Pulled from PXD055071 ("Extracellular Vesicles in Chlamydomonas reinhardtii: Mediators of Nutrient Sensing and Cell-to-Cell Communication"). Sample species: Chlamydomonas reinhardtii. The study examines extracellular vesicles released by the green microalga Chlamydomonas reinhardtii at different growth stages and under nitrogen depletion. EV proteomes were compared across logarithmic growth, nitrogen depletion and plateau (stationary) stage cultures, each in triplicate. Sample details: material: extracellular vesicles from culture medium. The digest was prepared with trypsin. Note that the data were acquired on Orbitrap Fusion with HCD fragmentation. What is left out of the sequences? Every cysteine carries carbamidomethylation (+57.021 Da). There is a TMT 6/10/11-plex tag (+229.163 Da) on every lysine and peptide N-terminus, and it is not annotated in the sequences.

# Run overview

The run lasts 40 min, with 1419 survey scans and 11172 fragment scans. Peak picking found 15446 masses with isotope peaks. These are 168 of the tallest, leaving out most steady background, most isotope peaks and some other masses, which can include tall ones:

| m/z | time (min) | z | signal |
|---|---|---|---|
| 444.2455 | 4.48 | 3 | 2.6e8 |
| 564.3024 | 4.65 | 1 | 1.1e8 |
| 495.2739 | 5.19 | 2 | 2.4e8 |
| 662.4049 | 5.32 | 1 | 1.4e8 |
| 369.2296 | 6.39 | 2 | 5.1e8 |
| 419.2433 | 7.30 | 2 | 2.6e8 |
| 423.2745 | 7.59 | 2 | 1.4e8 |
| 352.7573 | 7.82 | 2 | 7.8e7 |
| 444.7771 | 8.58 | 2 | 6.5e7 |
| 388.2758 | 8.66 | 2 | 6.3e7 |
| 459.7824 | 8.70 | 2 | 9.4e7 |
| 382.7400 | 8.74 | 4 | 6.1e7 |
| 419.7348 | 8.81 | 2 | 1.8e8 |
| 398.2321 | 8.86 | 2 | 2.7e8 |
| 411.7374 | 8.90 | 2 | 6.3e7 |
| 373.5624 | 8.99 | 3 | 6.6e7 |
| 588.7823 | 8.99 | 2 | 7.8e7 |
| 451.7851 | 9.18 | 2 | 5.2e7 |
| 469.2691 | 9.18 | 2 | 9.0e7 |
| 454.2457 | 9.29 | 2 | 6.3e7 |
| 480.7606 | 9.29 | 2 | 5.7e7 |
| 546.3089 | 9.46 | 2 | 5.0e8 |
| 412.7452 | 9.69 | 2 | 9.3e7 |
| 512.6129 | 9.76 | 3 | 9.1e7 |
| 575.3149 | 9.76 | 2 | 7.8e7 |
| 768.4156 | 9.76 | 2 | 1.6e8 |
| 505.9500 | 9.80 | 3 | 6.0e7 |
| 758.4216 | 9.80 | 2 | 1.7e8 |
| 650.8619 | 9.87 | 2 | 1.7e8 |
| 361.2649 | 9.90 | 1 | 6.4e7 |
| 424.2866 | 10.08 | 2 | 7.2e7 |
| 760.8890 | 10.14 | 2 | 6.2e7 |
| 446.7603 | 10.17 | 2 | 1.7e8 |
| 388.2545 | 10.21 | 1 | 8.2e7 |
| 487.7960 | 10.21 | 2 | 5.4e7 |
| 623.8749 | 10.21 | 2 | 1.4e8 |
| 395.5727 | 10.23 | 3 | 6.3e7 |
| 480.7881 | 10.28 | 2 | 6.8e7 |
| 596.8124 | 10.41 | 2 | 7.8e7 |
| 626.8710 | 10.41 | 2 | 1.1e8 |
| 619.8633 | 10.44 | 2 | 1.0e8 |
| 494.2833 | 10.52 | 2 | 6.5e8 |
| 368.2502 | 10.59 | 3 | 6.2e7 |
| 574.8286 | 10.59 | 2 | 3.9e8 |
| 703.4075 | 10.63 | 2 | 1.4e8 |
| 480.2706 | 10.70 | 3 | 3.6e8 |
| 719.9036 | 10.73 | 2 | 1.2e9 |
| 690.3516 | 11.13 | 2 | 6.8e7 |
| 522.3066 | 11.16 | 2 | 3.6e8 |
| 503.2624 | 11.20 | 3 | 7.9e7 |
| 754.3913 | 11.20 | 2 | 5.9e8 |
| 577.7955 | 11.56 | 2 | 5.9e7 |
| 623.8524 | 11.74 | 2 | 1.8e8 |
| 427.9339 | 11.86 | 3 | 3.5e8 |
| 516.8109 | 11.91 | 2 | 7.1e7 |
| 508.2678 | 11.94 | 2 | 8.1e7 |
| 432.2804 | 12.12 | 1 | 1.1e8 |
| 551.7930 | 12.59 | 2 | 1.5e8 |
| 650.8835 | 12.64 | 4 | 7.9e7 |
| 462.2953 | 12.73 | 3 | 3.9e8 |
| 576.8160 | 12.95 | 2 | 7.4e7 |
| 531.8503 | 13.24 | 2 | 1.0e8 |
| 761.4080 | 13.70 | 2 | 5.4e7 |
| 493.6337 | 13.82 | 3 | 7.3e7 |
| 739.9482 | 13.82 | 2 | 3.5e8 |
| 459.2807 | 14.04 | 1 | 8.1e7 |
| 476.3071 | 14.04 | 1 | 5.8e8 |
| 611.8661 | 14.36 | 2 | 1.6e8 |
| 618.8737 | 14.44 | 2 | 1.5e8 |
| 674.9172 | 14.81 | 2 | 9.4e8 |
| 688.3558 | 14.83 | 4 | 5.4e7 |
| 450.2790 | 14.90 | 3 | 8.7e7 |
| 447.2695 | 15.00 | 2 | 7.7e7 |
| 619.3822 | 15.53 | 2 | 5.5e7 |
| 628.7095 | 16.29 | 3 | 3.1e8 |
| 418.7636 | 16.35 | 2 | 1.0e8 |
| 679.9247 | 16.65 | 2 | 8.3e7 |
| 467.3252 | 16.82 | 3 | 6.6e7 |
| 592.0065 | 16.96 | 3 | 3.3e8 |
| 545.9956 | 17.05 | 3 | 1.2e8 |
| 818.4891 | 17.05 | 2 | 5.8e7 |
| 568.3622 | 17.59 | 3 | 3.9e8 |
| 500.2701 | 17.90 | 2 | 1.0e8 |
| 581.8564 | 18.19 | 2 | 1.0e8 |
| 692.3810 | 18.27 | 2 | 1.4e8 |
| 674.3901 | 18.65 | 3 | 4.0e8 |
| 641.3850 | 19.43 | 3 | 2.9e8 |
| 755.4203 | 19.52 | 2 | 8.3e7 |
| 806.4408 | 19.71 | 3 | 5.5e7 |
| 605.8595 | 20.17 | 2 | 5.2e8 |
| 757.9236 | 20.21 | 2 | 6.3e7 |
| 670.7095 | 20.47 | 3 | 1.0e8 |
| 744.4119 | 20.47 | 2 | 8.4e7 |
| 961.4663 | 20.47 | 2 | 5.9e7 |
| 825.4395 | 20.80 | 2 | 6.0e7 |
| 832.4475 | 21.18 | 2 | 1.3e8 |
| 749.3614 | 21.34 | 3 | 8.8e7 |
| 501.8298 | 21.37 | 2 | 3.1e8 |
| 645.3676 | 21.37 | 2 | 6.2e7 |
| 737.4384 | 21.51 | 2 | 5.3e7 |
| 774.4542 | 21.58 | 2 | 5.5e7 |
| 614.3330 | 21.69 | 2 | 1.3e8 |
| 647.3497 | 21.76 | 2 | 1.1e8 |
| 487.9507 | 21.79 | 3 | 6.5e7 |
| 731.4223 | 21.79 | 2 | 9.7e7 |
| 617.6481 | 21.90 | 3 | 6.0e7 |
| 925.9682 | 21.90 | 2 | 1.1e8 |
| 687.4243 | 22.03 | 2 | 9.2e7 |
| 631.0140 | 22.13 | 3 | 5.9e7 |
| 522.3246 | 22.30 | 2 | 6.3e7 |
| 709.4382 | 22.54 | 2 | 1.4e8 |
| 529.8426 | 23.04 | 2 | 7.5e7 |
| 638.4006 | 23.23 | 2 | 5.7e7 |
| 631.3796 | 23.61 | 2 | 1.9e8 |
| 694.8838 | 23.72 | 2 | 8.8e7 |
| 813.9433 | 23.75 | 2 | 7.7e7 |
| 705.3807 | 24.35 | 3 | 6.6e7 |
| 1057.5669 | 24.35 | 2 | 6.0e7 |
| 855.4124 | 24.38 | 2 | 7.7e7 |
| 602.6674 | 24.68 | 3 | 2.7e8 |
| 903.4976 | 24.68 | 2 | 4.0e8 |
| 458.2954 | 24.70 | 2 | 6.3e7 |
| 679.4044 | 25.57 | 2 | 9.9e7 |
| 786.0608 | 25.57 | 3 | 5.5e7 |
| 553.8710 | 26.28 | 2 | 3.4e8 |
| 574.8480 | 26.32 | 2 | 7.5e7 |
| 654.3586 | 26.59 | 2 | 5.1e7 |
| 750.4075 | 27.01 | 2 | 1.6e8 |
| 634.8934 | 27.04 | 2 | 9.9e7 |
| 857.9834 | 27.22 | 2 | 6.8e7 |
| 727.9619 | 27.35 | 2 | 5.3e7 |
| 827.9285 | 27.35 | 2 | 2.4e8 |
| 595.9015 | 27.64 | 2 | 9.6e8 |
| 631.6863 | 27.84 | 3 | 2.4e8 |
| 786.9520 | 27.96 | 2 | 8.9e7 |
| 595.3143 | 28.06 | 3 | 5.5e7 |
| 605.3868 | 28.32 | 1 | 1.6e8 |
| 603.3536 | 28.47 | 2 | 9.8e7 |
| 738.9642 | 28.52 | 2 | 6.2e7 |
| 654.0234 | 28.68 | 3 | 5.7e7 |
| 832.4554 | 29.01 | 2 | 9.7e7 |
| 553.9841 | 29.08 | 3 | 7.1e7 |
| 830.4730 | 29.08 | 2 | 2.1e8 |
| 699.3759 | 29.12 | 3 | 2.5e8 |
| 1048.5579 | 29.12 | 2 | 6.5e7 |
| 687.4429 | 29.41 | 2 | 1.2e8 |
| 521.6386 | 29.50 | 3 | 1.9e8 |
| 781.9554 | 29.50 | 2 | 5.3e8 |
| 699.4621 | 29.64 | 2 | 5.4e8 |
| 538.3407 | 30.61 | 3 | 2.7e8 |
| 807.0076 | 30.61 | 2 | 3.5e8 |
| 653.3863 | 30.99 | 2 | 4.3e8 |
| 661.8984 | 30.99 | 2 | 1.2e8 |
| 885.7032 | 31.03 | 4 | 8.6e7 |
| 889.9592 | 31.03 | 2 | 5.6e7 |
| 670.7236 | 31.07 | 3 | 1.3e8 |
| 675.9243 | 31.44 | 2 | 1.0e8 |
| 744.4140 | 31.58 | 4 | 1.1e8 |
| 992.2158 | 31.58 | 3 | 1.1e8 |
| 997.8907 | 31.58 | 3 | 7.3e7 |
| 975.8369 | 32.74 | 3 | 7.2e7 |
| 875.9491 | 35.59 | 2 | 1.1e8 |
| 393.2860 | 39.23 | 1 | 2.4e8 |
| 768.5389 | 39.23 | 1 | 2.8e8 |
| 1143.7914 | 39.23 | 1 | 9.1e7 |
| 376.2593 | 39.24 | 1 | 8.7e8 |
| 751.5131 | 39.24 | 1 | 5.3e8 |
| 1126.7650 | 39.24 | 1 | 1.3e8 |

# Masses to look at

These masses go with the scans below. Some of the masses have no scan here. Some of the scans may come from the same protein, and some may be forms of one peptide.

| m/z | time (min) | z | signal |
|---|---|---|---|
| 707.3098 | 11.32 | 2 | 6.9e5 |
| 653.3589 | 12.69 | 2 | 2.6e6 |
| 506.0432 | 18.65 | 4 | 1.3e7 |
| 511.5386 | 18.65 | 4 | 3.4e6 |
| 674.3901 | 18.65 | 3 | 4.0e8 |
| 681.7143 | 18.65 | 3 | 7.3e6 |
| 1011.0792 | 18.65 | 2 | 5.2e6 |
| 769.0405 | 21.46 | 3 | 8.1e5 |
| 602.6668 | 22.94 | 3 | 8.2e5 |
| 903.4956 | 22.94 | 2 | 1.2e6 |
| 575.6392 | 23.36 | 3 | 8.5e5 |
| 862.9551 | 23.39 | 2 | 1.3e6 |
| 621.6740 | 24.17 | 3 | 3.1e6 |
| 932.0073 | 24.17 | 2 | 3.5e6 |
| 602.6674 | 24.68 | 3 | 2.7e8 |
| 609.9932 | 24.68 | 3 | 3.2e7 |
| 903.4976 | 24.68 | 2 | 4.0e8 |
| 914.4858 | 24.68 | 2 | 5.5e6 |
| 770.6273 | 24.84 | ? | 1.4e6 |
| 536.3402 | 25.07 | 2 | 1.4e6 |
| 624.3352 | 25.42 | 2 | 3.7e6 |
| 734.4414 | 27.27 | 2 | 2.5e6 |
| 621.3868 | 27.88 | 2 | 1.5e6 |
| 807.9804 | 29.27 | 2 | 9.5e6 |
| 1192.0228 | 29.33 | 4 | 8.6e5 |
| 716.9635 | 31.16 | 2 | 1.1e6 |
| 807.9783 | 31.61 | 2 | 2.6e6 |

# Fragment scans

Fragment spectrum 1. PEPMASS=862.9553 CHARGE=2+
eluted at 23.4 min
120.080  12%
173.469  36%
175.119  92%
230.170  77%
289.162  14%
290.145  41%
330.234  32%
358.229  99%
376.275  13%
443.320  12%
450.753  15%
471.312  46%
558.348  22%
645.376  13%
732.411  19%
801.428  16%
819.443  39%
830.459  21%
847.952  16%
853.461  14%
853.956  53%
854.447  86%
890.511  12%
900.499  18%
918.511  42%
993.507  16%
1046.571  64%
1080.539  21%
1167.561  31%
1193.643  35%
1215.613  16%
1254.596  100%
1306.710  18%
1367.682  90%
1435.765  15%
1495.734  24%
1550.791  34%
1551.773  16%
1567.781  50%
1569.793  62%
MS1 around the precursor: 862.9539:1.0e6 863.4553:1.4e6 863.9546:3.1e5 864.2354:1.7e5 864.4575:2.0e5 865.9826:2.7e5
Labelled peaks: 175.119 -> y1, 290.145 -> y2, 993.507 -> y8, 1080.539 -> y9, 1167.561 -> y10, 1254.596 -> y11, 1367.682 -> y12, 358.229 -> b1, 471.312 -> b2, 558.348 -> b3, 645.376 -> b4, 732.411 -> b5, 819.443 -> b6, 918.511 -> b7, 1046.571 -> b8, 1193.643 -> b9, 1306.710 -> b10, 1435.765 -> b11, 1550.791 -> b12, 801.428 -> b6-H2O, 900.499 -> b7-H2O, 330.234 -> a1, 443.320 -> a2, 890.511 -> a7, 853.956 -> p-H2O 2+, 854.447 -> p-NH3 2+, 120.080 -> imm. F, 230.170 -> tag ion
Sequence: QISSSSVQFLQ[+0.9840]DR
Estimated probability: 0.99

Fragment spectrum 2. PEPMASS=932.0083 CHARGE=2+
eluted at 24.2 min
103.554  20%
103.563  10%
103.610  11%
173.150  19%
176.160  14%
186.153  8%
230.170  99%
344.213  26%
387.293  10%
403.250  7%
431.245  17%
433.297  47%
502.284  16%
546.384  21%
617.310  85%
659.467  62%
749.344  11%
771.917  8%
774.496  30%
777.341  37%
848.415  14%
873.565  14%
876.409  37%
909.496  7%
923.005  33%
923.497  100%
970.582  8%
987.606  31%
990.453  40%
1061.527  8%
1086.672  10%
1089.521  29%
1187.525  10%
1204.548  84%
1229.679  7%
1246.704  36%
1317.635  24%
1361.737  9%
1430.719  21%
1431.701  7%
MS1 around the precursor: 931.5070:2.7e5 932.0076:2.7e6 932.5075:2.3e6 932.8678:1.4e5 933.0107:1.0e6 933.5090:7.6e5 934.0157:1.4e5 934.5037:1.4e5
Labelled peaks: -
Sequence: unidentified

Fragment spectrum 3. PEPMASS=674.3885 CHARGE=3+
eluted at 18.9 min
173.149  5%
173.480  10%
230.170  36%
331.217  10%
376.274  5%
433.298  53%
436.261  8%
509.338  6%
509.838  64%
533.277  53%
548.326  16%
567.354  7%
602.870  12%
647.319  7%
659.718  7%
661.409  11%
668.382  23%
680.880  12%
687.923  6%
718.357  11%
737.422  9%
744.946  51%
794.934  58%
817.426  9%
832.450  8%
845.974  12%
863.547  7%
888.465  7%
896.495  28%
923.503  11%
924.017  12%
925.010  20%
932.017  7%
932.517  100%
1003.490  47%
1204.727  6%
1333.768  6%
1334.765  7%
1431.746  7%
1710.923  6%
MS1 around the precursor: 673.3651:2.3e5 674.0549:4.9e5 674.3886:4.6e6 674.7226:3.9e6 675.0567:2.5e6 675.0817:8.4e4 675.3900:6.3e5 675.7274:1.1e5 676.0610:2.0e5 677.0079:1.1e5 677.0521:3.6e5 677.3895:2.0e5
Labelled peaks: 376.274 -> y1, 433.298 -> y2, 548.326 -> y3, 661.409 -> y4, 509.838 -> y5 2+, 567.354 -> y6 2+, 1204.727 -> y7, 602.870 -> y7 2+, 687.923 -> y9 2+, 744.946 -> y10 2+, 845.974 -> y12 2+, 331.217 -> b1, 533.277 -> b3, 647.319 -> b4, 718.357 -> b5, 817.426 -> b6, 888.465 -> b7, 1003.490 -> b8, 680.880 -> b9 2+, 737.422 -> b10 2+, 794.934 -> b11 2+, 668.382 -> p-H2O 3+, 230.170 -> tag ion
Sequence: TSDNAVADKIDGK
Estimated probability: 0.99

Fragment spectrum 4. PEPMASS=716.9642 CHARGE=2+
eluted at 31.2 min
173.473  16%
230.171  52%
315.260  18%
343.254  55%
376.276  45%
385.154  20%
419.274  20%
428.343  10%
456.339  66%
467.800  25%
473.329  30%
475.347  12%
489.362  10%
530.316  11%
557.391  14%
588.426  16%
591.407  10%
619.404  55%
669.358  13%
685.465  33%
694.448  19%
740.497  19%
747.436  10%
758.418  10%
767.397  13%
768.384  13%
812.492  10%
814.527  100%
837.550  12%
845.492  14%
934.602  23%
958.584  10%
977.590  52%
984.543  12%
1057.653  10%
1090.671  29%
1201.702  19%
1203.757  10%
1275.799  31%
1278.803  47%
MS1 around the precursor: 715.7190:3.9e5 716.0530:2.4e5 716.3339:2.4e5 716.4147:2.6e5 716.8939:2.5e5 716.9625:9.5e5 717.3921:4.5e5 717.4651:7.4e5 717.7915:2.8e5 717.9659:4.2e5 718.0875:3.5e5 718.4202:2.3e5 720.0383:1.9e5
Labelled peaks: 376.276 -> y1, 475.347 -> y2, 588.426 -> y3, 814.527 -> y5, 977.590 -> y6, 1090.671 -> y7, 343.254 -> b1, 456.339 -> b2, 619.404 -> b3, 845.492 -> b5, 958.584 -> b6, 1057.653 -> b7, 315.260 -> a1, 428.343 -> a2, 591.407 -> a3, 230.171 -> tag ion
Sequence: LIYPELVK
Estimated probability: 0.99

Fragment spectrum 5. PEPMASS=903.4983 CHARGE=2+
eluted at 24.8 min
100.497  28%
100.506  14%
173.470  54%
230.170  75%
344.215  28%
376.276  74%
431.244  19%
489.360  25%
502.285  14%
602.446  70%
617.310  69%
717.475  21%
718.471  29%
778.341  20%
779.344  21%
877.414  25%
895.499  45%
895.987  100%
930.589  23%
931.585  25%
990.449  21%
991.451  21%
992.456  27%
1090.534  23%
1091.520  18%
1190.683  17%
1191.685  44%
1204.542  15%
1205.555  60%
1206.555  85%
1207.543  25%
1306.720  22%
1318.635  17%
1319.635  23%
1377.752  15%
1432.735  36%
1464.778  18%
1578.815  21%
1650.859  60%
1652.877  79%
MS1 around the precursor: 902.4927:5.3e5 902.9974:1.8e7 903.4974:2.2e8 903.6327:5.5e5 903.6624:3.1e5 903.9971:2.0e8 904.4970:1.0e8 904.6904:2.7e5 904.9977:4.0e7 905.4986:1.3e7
Labelled peaks: 376.276 -> y1, 489.360 -> y2, 602.446 -> y3, 717.475 -> y4, 930.589 -> y6, 344.215 -> b1, 431.244 -> b2, 502.285 -> b3, 617.310 -> b4, 990.449 -> b7, 1204.542 -> b9, 230.170 -> tag ion, 931.585 -> y6 M+1, 991.451 -> b7 M+1
Sequence: NSADCVNVDLLK
Estimated probability: 0.99

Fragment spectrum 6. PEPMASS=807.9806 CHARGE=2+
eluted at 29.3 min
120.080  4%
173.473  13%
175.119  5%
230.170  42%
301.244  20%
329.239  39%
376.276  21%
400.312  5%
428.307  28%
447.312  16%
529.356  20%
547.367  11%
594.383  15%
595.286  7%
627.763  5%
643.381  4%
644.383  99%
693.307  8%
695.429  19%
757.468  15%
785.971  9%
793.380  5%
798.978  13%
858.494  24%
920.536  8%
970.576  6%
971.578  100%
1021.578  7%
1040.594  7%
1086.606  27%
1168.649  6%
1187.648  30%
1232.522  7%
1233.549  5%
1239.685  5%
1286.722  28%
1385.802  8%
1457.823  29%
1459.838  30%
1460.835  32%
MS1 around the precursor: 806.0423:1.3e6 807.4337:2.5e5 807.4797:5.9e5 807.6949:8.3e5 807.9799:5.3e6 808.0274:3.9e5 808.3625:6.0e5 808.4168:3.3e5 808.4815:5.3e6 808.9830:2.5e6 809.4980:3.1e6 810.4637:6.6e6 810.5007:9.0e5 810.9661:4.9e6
Labelled peaks: 376.276 -> y1, 447.312 -> y2, 594.383 -> y3, 695.429 -> y4, 858.494 -> y5, 971.578 -> y6, 1086.606 -> y7, 1187.648 -> y8, 1286.722 -> y9, 329.239 -> b1, 428.307 -> b2, 529.356 -> b3, 644.383 -> b4, 757.468 -> b5, 920.536 -> b6, 1021.578 -> b7, 1168.649 -> b8, 1239.685 -> b9, 301.244 -> a1, 400.312 -> a2, 798.978 -> p-H2O 2+, 120.080 -> imm. F, 230.170 -> tag ion
Sequence: VVTN[+0.9840]LYTFAK
Estimated probability: 0.99

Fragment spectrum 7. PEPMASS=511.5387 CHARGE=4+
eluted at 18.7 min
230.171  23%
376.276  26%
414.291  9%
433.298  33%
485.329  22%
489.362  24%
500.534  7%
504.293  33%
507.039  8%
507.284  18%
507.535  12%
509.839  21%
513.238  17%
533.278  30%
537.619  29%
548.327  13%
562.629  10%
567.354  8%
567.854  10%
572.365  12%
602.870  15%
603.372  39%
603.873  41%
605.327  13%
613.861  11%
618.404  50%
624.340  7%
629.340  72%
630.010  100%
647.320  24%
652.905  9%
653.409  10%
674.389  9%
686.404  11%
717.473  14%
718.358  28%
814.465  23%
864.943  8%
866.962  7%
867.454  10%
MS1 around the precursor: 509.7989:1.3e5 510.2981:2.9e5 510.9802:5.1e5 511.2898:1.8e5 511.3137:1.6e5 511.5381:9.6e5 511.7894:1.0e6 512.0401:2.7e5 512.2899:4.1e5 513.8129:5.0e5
Compared with scan 3, the neutral mass is about 21.98 Da heavier. Recurring here: scan 3's b3, b4, b5, y1, y2, y3 and y5 2+. Moved by the same mass, divided by the ion's charge: scan 3's y7 2+ to 613.861.
Labelled peaks: 376.276 -> y1, 433.298 -> y2, 548.327 -> y3, 509.839 -> y5 2+, 613.861 -> y7 2+, 504.293 -> y10 3+, 533.278 -> b3, 647.320 -> b4, 718.358 -> b5, 507.039 -> p-H2O 4+, 507.284 -> p-NH3 4+, 230.171 -> tag ion, 507.535 -> p-NH3 4+ M+1
Sequence: TSDNAVADKIDGK, carrying a sodium ion in place of a proton (+21.982 Da) at an undetermined site
Estimated probability: 0.90

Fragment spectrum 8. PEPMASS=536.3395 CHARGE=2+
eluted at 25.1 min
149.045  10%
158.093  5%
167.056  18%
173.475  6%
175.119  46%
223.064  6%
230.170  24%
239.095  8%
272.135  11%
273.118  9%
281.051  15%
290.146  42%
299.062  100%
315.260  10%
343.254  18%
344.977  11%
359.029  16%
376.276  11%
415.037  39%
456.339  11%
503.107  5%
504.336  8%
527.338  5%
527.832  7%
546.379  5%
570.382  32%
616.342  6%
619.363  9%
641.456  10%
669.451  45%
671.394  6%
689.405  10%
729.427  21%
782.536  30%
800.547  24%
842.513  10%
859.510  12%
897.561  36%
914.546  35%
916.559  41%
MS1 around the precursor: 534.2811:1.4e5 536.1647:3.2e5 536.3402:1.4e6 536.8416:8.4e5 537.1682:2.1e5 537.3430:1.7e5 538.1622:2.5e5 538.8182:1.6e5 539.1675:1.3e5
Labelled peaks: 175.119 -> y1, 290.146 -> y2, 616.342 -> y5, 729.427 -> y6, 343.254 -> b1, 456.339 -> b2, 570.382 -> b3, 669.451 -> b4, 782.536 -> b5, 897.561 -> b6, 158.093 -> y1-NH3, 272.135 -> y2-H2O, 273.118 -> y2-NH3, 315.260 -> a1, 641.456 -> a4, 527.338 -> p-H2O 2+, 527.832 -> p-NH3 2+, 230.170 -> tag ion
Sequence: ILNVLDR
Estimated probability: 0.99

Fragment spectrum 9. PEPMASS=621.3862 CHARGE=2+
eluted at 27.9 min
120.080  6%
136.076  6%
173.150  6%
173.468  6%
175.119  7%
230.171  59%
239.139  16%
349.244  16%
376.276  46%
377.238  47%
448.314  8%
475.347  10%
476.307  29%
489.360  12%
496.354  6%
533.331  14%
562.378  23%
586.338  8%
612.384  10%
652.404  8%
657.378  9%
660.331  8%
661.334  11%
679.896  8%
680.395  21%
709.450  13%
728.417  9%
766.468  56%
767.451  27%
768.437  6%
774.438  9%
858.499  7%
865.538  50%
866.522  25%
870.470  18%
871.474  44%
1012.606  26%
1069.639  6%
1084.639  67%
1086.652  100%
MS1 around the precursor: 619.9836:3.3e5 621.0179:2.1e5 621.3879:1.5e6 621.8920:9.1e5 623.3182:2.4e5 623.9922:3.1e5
Labelled peaks: 376.276 -> y1, 475.347 -> y2, 562.378 -> y3, 709.450 -> y4, 766.468 -> y5, 865.538 -> y6, 377.238 -> b1, 476.307 -> b2, 533.331 -> b3, 680.395 -> b4, 349.244 -> a1, 448.314 -> a2, 652.404 -> a4, 612.384 -> p-H2O 2+, 120.080 -> imm. F, 230.171 -> tag ion
Sequence: FVGFSVK
Estimated probability: 0.99

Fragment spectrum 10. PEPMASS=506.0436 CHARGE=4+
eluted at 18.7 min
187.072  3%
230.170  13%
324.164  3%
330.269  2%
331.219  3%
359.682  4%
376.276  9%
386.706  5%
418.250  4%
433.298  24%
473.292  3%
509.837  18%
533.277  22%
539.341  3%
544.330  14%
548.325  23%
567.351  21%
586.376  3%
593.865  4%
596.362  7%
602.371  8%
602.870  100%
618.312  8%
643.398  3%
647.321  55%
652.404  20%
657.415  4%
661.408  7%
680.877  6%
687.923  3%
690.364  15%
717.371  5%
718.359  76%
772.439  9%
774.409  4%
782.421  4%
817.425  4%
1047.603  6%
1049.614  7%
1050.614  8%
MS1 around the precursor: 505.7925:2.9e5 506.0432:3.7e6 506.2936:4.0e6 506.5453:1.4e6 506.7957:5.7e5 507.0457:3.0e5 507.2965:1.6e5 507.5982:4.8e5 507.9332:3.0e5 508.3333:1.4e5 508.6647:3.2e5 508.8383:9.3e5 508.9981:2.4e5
The same neutral mass as scan 3, in a different charge state and at about the same time. Recurring here: scan 3's y1, y2, y3, y4, y5 2+, y6 2+, y7 2+ and y9 2+.
Labelled peaks: 376.276 -> y1, 433.298 -> y2, 548.325 -> y3, 661.408 -> y4, 509.837 -> y5 2+, 567.351 -> y6 2+, 602.870 -> y7 2+, 652.404 -> y8 2+, 687.923 -> y9 2+, 331.219 -> b1, 418.250 -> b2, 533.277 -> b3, 647.321 -> b4, 718.359 -> b5, 817.425 -> b6, 680.877 -> b9 2+, 643.398 -> y4-H2O, 593.865 -> y7-H2O 2+, 690.364 -> a5, 187.072 -> AD internal, 473.292 -> DK internal, 544.330 -> ADK internal, 586.376 -> DKI internal, 657.415 -> ADKI internal, 230.170 -> tag ion
Sequence: TSDNAVADKIDGK
Estimated probability: 0.99

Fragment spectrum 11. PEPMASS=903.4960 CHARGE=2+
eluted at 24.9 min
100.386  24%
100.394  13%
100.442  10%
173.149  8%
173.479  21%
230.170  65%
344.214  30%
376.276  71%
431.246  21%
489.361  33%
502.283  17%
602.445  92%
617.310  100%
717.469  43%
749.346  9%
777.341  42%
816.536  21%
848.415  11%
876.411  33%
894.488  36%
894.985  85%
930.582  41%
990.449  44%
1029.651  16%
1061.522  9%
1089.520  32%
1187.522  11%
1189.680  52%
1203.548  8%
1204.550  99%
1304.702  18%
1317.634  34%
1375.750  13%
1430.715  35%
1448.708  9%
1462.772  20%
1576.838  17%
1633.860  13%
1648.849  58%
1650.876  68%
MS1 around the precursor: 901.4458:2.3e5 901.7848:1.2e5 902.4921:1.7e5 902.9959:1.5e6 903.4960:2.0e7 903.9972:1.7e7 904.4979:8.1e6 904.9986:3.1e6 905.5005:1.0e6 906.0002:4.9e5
Same precursor as scan 5 and at about the same time. Recurring here: that scan's b4, b7, b9, y1, y2, y3, y4 and y6.
Labelled peaks: 376.276 -> y1, 489.361 -> y2, 602.445 -> y3, 717.469 -> y4, 816.536 -> y5, 930.582 -> y6, 1029.651 -> y7, 1189.680 -> y8, 1304.702 -> y9, 1375.750 -> y10, 1462.772 -> y11, 344.214 -> b1, 431.246 -> b2, 502.283 -> b3, 617.310 -> b4, 777.341 -> b5, 876.411 -> b6, 990.449 -> b7, 1089.520 -> b8, 1204.550 -> b9, 1317.634 -> b10, 1430.715 -> b11, 1187.522 -> b9-NH3, 749.346 -> a5, 848.415 -> a6, 1061.522 -> a8, 894.488 -> p-H2O 2+, 894.985 -> p-NH3 2+, 230.170 -> tag ion
Sequence: NSADCVNVDLLK
Estimated probability: 0.99

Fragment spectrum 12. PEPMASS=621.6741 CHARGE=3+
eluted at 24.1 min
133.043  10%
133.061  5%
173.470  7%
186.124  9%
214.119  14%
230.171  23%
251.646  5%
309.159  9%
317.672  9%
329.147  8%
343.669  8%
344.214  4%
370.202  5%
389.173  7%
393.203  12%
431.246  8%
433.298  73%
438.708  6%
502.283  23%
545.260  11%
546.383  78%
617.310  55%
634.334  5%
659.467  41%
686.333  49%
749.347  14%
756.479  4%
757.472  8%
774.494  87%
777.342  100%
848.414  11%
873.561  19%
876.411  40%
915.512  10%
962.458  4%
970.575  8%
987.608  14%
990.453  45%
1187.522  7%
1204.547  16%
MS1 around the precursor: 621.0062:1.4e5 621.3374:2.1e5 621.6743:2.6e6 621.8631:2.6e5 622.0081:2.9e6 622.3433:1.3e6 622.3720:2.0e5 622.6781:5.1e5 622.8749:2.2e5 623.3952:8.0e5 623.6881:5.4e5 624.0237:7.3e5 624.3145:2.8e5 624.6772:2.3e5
Labelled peaks: -
Sequence: not identified

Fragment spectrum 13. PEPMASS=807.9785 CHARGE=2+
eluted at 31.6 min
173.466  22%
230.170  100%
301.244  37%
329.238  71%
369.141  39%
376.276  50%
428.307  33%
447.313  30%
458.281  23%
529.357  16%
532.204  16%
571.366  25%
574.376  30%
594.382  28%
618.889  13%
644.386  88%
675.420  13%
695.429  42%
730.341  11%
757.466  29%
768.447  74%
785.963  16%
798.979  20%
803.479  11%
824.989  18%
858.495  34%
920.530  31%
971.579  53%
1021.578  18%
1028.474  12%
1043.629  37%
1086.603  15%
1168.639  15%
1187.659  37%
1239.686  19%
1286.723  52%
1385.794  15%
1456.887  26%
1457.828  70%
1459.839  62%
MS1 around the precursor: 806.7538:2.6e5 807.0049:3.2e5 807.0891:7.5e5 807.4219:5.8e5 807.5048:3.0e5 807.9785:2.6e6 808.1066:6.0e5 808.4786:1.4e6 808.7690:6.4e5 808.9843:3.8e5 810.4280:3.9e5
Same precursor as scan 6, but 2 min later. Recurring here: scan 6's y2, y3, y4, y5, y6, y7, y8 and y9.
Labelled peaks: 376.276 -> y1, 447.313 -> y2, 594.382 -> y3, 695.429 -> y4, 858.495 -> y5, 971.579 -> y6, 1086.603 -> y7, 1187.659 -> y8, 1286.723 -> y9, 329.238 -> b1, 428.307 -> b2, 529.357 -> b3, 644.386 -> b4, 757.466 -> b5, 920.530 -> b6, 1021.578 -> b7, 1168.639 -> b8, 1239.686 -> b9, 301.244 -> a1, 798.979 -> p-H2O 2+, 230.170 -> tag ion
Sequence: VVTN[+0.9840]LYTFAK
Estimated probability: 0.99

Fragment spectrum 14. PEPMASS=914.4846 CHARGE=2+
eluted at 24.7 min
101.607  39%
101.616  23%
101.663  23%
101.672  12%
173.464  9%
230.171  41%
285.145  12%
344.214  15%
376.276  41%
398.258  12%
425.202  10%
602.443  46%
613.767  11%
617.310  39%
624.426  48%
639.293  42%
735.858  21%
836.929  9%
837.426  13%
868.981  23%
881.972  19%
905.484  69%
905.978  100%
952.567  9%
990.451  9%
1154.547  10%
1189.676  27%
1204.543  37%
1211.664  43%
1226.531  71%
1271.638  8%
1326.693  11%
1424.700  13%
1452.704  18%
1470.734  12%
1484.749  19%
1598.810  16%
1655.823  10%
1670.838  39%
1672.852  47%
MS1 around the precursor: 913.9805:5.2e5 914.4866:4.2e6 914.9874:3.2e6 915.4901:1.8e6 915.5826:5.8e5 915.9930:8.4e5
Relative to scan 5, the neutral mass is about 21.97 Da heavier. Recurring here: scan 5's b1, b4, b7, y1 and y3. Moved by the same mass: that scan's b9 to 1226.531, y6 to 952.567.
Labelled peaks: 376.276 -> y1, 602.443 -> y3, 952.567 -> y6, 1211.664 -> y8, 1326.693 -> y9, 1484.749 -> y11, 344.214 -> b1, 617.310 -> b4, 990.451 -> b7, 1226.531 -> b9, 1452.704 -> b11, 1424.700 -> a11, 905.484 -> p-H2O 2+, 905.978 -> p-NH3 2+, 230.171 -> tag ion
Sequence: NSADCVNVDLLK with a sodium ion in place of a proton (+21.982 Da); the site is not settled
Estimated probability: 0.90

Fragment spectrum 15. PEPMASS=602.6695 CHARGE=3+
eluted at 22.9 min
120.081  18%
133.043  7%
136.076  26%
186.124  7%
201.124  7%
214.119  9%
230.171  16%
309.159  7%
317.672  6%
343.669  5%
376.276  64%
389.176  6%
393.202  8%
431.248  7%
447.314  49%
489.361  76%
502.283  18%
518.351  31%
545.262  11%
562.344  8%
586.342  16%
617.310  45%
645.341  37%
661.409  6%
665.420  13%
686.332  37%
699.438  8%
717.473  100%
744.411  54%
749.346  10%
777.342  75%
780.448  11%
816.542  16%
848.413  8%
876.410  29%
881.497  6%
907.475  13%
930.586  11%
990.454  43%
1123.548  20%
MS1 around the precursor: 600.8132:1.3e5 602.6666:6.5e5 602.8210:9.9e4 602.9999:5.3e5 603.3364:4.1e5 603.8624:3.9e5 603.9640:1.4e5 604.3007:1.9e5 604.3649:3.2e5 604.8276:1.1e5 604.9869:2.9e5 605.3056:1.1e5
The same neutral mass as scan 5, in a different charge state, but 2 min earlier. Recurring here: scan 5's b2, b3, b4, b7, y1, y2, y4 and y6.
Labelled peaks: 376.276 -> y1, 489.361 -> y2, 717.473 -> y4, 816.542 -> y5, 930.586 -> y6, 431.248 -> b2, 502.283 -> b3, 617.310 -> b4, 777.342 -> b5, 876.410 -> b6, 990.454 -> b7, 586.342 -> y8-H2O 2+, 749.346 -> a5, 848.413 -> a6, 186.124 -> VN-CO internal, 214.119 -> VN internal, 133.043 -> imm. C(cam), 230.171 -> tag ion
Sequence: NSADCVNVDLLK
Estimated probability: 0.99

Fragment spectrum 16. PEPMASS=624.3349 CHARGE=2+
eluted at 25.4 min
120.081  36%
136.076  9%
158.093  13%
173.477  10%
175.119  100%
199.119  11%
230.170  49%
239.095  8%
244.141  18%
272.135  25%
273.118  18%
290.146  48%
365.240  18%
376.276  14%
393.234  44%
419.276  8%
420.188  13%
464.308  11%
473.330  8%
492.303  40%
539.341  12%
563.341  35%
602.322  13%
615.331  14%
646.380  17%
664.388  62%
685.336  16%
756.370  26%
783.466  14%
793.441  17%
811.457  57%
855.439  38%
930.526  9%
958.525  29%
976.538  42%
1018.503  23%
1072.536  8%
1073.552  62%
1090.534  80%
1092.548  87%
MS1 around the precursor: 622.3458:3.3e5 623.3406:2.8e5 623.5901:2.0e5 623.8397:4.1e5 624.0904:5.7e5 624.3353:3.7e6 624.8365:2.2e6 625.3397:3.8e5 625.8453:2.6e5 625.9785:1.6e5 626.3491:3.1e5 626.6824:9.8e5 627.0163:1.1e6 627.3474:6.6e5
Labelled peaks: 175.119 -> y1, 290.146 -> y2, 685.336 -> y5, 756.370 -> y6, 855.439 -> y7, 393.234 -> b1, 492.303 -> b2, 563.341 -> b3, 664.388 -> b4, 811.457 -> b5, 958.525 -> b6, 1073.552 -> b7, 158.093 -> y1-NH3, 272.135 -> y2-H2O, 273.118 -> y2-NH3, 420.188 -> y3-NH3, 646.380 -> b4-H2O, 793.441 -> b5-H2O, 365.240 -> a1, 464.308 -> a2, 783.466 -> a5, 930.526 -> a6, 615.331 -> p-H2O 2+, 120.081 -> imm. F, 136.076 -> imm. Y, 230.170 -> tag ion
Sequence: YVATFFN[+0.9840]R
Estimated probability: 0.99

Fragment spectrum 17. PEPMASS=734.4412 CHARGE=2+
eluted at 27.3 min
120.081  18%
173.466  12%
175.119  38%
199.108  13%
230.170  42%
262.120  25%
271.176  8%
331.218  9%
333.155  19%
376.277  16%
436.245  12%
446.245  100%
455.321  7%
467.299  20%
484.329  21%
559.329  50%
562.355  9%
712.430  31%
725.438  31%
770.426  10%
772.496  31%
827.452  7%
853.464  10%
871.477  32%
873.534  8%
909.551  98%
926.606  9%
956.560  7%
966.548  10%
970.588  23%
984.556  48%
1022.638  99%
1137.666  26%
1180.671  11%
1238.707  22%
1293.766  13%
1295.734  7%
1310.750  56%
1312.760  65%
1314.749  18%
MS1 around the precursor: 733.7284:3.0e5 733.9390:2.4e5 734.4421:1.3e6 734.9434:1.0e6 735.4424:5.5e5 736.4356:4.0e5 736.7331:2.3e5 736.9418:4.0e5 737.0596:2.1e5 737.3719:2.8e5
Labelled peaks: 175.119 -> y1, 484.329 -> y4, 909.551 -> y8, 1022.638 -> y9, 1137.666 -> y10, 331.218 -> b1, 446.245 -> b2, 559.329 -> b3, 770.426 -> b5, 871.477 -> b6, 984.556 -> b7, 1180.671 -> b9, 1293.766 -> b10, 271.176 -> y2-NH3, 467.299 -> y4-NH3, 853.464 -> b6-H2O, 966.548 -> b7-H2O, 956.560 -> a7, 725.438 -> p-H2O 2+, 230.170 -> tag ion
Sequence: TDLPNTLPVLR
Estimated probability: 0.99

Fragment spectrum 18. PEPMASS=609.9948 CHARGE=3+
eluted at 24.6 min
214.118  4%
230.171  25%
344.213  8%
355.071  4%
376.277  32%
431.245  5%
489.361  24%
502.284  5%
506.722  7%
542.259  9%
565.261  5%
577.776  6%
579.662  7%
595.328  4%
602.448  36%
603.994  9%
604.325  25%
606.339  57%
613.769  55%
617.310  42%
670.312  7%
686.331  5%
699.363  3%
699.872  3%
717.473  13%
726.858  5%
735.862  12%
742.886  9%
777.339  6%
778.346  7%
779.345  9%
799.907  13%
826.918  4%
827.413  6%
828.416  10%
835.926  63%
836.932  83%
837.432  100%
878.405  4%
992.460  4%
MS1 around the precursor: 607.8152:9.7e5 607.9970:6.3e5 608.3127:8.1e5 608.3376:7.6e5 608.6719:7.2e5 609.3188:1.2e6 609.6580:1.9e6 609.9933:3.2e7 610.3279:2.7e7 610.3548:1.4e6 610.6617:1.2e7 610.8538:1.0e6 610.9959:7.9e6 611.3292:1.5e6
The same neutral mass as scan 14, at another charge and at about the same time. Recurring here: scan 14's b1, b4, y1 and y3.
Labelled peaks: 376.277 -> y1, 489.361 -> y2, 602.448 -> y3, 606.339 -> y8 2+, 699.363 -> y10 2+, 742.886 -> y11 2+, 344.213 -> b1, 431.245 -> b2, 502.284 -> b3, 617.310 -> b4, 777.339 -> b5, 603.994 -> p-H2O 3+, 604.325 -> p-NH3 3+, 230.171 -> tag ion
Sequence: NSADCVNVDLLK and a sodium ion in place of a proton (+21.982 Da), position not fixed by the fragments
Estimated probability: 0.90

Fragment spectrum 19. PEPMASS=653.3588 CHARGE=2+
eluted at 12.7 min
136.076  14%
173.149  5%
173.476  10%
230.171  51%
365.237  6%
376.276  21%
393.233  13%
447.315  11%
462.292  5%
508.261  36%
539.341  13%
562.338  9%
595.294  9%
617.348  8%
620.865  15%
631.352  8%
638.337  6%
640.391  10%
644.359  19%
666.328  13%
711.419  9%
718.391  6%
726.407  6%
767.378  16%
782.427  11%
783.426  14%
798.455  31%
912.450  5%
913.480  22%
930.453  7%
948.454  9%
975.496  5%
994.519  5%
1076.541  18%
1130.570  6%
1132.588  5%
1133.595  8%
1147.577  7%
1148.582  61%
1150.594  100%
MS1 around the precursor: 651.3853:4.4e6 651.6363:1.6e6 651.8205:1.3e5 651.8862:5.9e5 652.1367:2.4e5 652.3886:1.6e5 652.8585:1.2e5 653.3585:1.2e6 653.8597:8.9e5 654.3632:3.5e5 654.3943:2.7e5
Labelled peaks: 376.276 -> y1, 539.341 -> y2, 640.391 -> y3, 711.419 -> y4, 798.455 -> y5, 913.480 -> y6, 393.233 -> b1, 508.261 -> b2, 595.294 -> b3, 666.328 -> b4, 767.378 -> b5, 930.453 -> b6, 365.237 -> a1, 638.337 -> a4, 644.359 -> p-H2O 2+, 136.076 -> imm. Y, 230.171 -> tag ion
Sequence: YDSATYK
Estimated probability: 0.99

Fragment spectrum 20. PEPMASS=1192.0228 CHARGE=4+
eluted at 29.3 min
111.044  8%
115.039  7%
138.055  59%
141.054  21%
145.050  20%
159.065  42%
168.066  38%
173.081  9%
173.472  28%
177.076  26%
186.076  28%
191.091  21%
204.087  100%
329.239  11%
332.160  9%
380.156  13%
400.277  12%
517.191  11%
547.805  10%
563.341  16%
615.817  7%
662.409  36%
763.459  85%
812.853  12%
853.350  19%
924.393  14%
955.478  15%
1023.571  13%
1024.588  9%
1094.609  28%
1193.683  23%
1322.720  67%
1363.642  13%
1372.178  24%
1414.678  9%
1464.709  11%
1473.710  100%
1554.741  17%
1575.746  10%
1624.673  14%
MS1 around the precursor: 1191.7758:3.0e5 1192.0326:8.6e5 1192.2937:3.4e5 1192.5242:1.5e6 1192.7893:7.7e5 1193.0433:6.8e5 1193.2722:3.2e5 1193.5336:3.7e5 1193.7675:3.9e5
Labelled peaks: 329.239 -> b1, 400.277 -> b2, 563.341 -> b3, 662.409 -> b4, 763.459 -> b5, 1023.571 -> b7, 1094.609 -> b8, 1193.683 -> b9, 1322.720 -> b10, 138.055 -> ox HexNAc fragment, 168.066 -> ox HexNAc-2H2O, 186.076 -> ox HexNAc-H2O, 204.087 -> ox HexNAc, 1372.178 -> Y0 2+, 1473.710 -> Y1 2+, 332.160 -> PYA internal, 517.191 -> PCMQ internal
Sequence: VAYVTPYAVEPCMQALAGGSCNR with an N-glycan of about 2020 Da, composition not settled, taking the precursor as the M+2 isotope peak
Estimated probability: 0.90

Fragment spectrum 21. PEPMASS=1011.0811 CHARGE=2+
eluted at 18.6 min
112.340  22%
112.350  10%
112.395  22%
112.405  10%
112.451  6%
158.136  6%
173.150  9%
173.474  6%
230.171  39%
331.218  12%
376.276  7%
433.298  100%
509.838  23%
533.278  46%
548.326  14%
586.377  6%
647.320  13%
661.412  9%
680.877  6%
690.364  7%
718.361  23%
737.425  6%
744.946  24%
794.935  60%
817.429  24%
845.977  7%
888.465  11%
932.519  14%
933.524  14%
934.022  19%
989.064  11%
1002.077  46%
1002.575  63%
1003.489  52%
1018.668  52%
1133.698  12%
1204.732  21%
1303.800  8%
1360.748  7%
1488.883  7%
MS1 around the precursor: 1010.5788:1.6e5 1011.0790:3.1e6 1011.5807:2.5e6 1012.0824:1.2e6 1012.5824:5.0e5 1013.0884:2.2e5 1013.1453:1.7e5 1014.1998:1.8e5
The same neutral mass as scan 10, at another charge and at about the same time. Shared peaks include scan 10's b4, b5, b6, b9 2+, y1, y2, y3 and y4.
Labelled peaks: 376.276 -> y1, 433.298 -> y2, 548.326 -> y3, 661.412 -> y4, 1018.668 -> y5, 1133.698 -> y6, 1204.732 -> y7, 1303.800 -> y8, 1488.883 -> y10, 744.946 -> y10 2+, 845.977 -> y12 2+, 331.218 -> b1, 533.278 -> b3, 647.320 -> b4, 718.361 -> b5, 817.429 -> b6, 888.465 -> b7, 1003.489 -> b8, 1360.748 -> b9, 680.877 -> b9 2+, 737.425 -> b10 2+, 794.935 -> b11 2+, 690.364 -> a5, 1002.077 -> p-H2O 2+, 1002.575 -> p-NH3 2+, 586.377 -> DKI internal, 230.171 -> tag ion
Sequence: TSDNAVADKIDGK
Estimated probability: 0.99

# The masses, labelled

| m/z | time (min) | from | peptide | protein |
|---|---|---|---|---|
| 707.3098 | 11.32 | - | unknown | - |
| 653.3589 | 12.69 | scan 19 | YDSATYK | Flagellar associated protein (A0A2K3E0J7) |
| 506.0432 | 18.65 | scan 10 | TSDNAVADKIDGK | Flagellar associated protein (A0A2K3E0J7) |
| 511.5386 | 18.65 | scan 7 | TSDNAVADKIDGK plus a sodium ion in place of a proton (+21.982 Da), site not determined | Flagellar associated protein (A0A2K3E0J7) |
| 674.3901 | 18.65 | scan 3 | TSDNAVADKIDGK | Flagellar associated protein (A0A2K3E0J7) |
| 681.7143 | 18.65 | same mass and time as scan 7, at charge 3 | TSDNAVADKIDGK plus a sodium ion in place of a proton (+21.982 Da), site not determined | Flagellar associated protein (A0A2K3E0J7) |
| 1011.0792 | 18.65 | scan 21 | TSDNAVADKIDGK | Flagellar associated protein (A0A2K3E0J7) |
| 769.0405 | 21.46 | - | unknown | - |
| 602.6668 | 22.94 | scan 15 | NSADCVNVDLLK | Flagellar associated protein (A0A2K3E0J7) |
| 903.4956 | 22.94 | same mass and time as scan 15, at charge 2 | NSADCVNVDLLK | Flagellar associated protein (A0A2K3E0J7) |
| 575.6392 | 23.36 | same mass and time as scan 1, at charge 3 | QISSSSVQFLQ[+0.9840]DR | Flagellar associated protein (A0A2K3E0J7) |
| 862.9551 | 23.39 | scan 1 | QISSSSVQFLQ[+0.9840]DR | Flagellar associated protein (A0A2K3E0J7) |
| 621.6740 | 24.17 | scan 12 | unknown | - |
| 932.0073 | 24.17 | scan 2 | unknown | - |
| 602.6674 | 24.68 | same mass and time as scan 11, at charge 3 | NSADCVNVDLLK | Flagellar associated protein (A0A2K3E0J7) |
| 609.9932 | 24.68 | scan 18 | NSADCVNVDLLK with a sodium ion in place of a proton (+21.982 Da) (unlocalised) | Flagellar associated protein (A0A2K3E0J7) |
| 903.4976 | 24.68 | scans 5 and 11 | NSADCVNVDLLK | Flagellar associated protein (A0A2K3E0J7) |
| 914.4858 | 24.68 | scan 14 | NSADCVNVDLLK with a sodium ion in place of a proton (+21.982 Da); the site is not settled | Flagellar associated protein (A0A2K3E0J7) |
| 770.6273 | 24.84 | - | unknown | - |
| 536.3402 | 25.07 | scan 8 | ILNVLDR | Flagellar associated protein (A0A2K3E0J7) |
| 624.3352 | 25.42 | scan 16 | YVATFFN[+0.9840]R | Flagellar associated protein (A0A2K3E0J7) |
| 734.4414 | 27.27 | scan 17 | TDLPNTLPVLR | Flagellar associated protein (A0A2K3E0J7) |
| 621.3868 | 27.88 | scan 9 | FVGFSVK | Flagellar associated protein (A0A2K3E0J7) |
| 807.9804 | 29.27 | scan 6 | VVTN[+0.9840]LYTFAK | Flagellar associated protein (A0A2K3E0J7) |
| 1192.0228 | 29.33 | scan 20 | VAYVTPYAVEPCMQALAGGSCNR with an N-glycan of about 2020 Da, composition not settled, taking the precursor as the M+2 isotope peak | Flagellar associated protein (A0A2K3E0J7) |
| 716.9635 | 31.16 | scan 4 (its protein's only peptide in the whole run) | LIYPELVK | Thioredoxin domain-containing protein (A0A2K3DSC9) (rests on one peptide) |
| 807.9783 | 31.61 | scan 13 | VVTN[+0.9840]LYTFAK | Flagellar associated protein (A0A2K3E0J7) |

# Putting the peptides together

- Scans 1, 3, 5, 6, 7, 8, 9, 10, 11, 13, 14, 15, 16, 17, 18, 19, 20 and 21: 10 peptides of Flagellar associated protein (CHLRE_02g081050v5, A0A2K3E0J7). These scans cover residues 25-36, 48-60, 79-88, 135-184, 210-217, 262-268 and 318-328 of its 529 residues.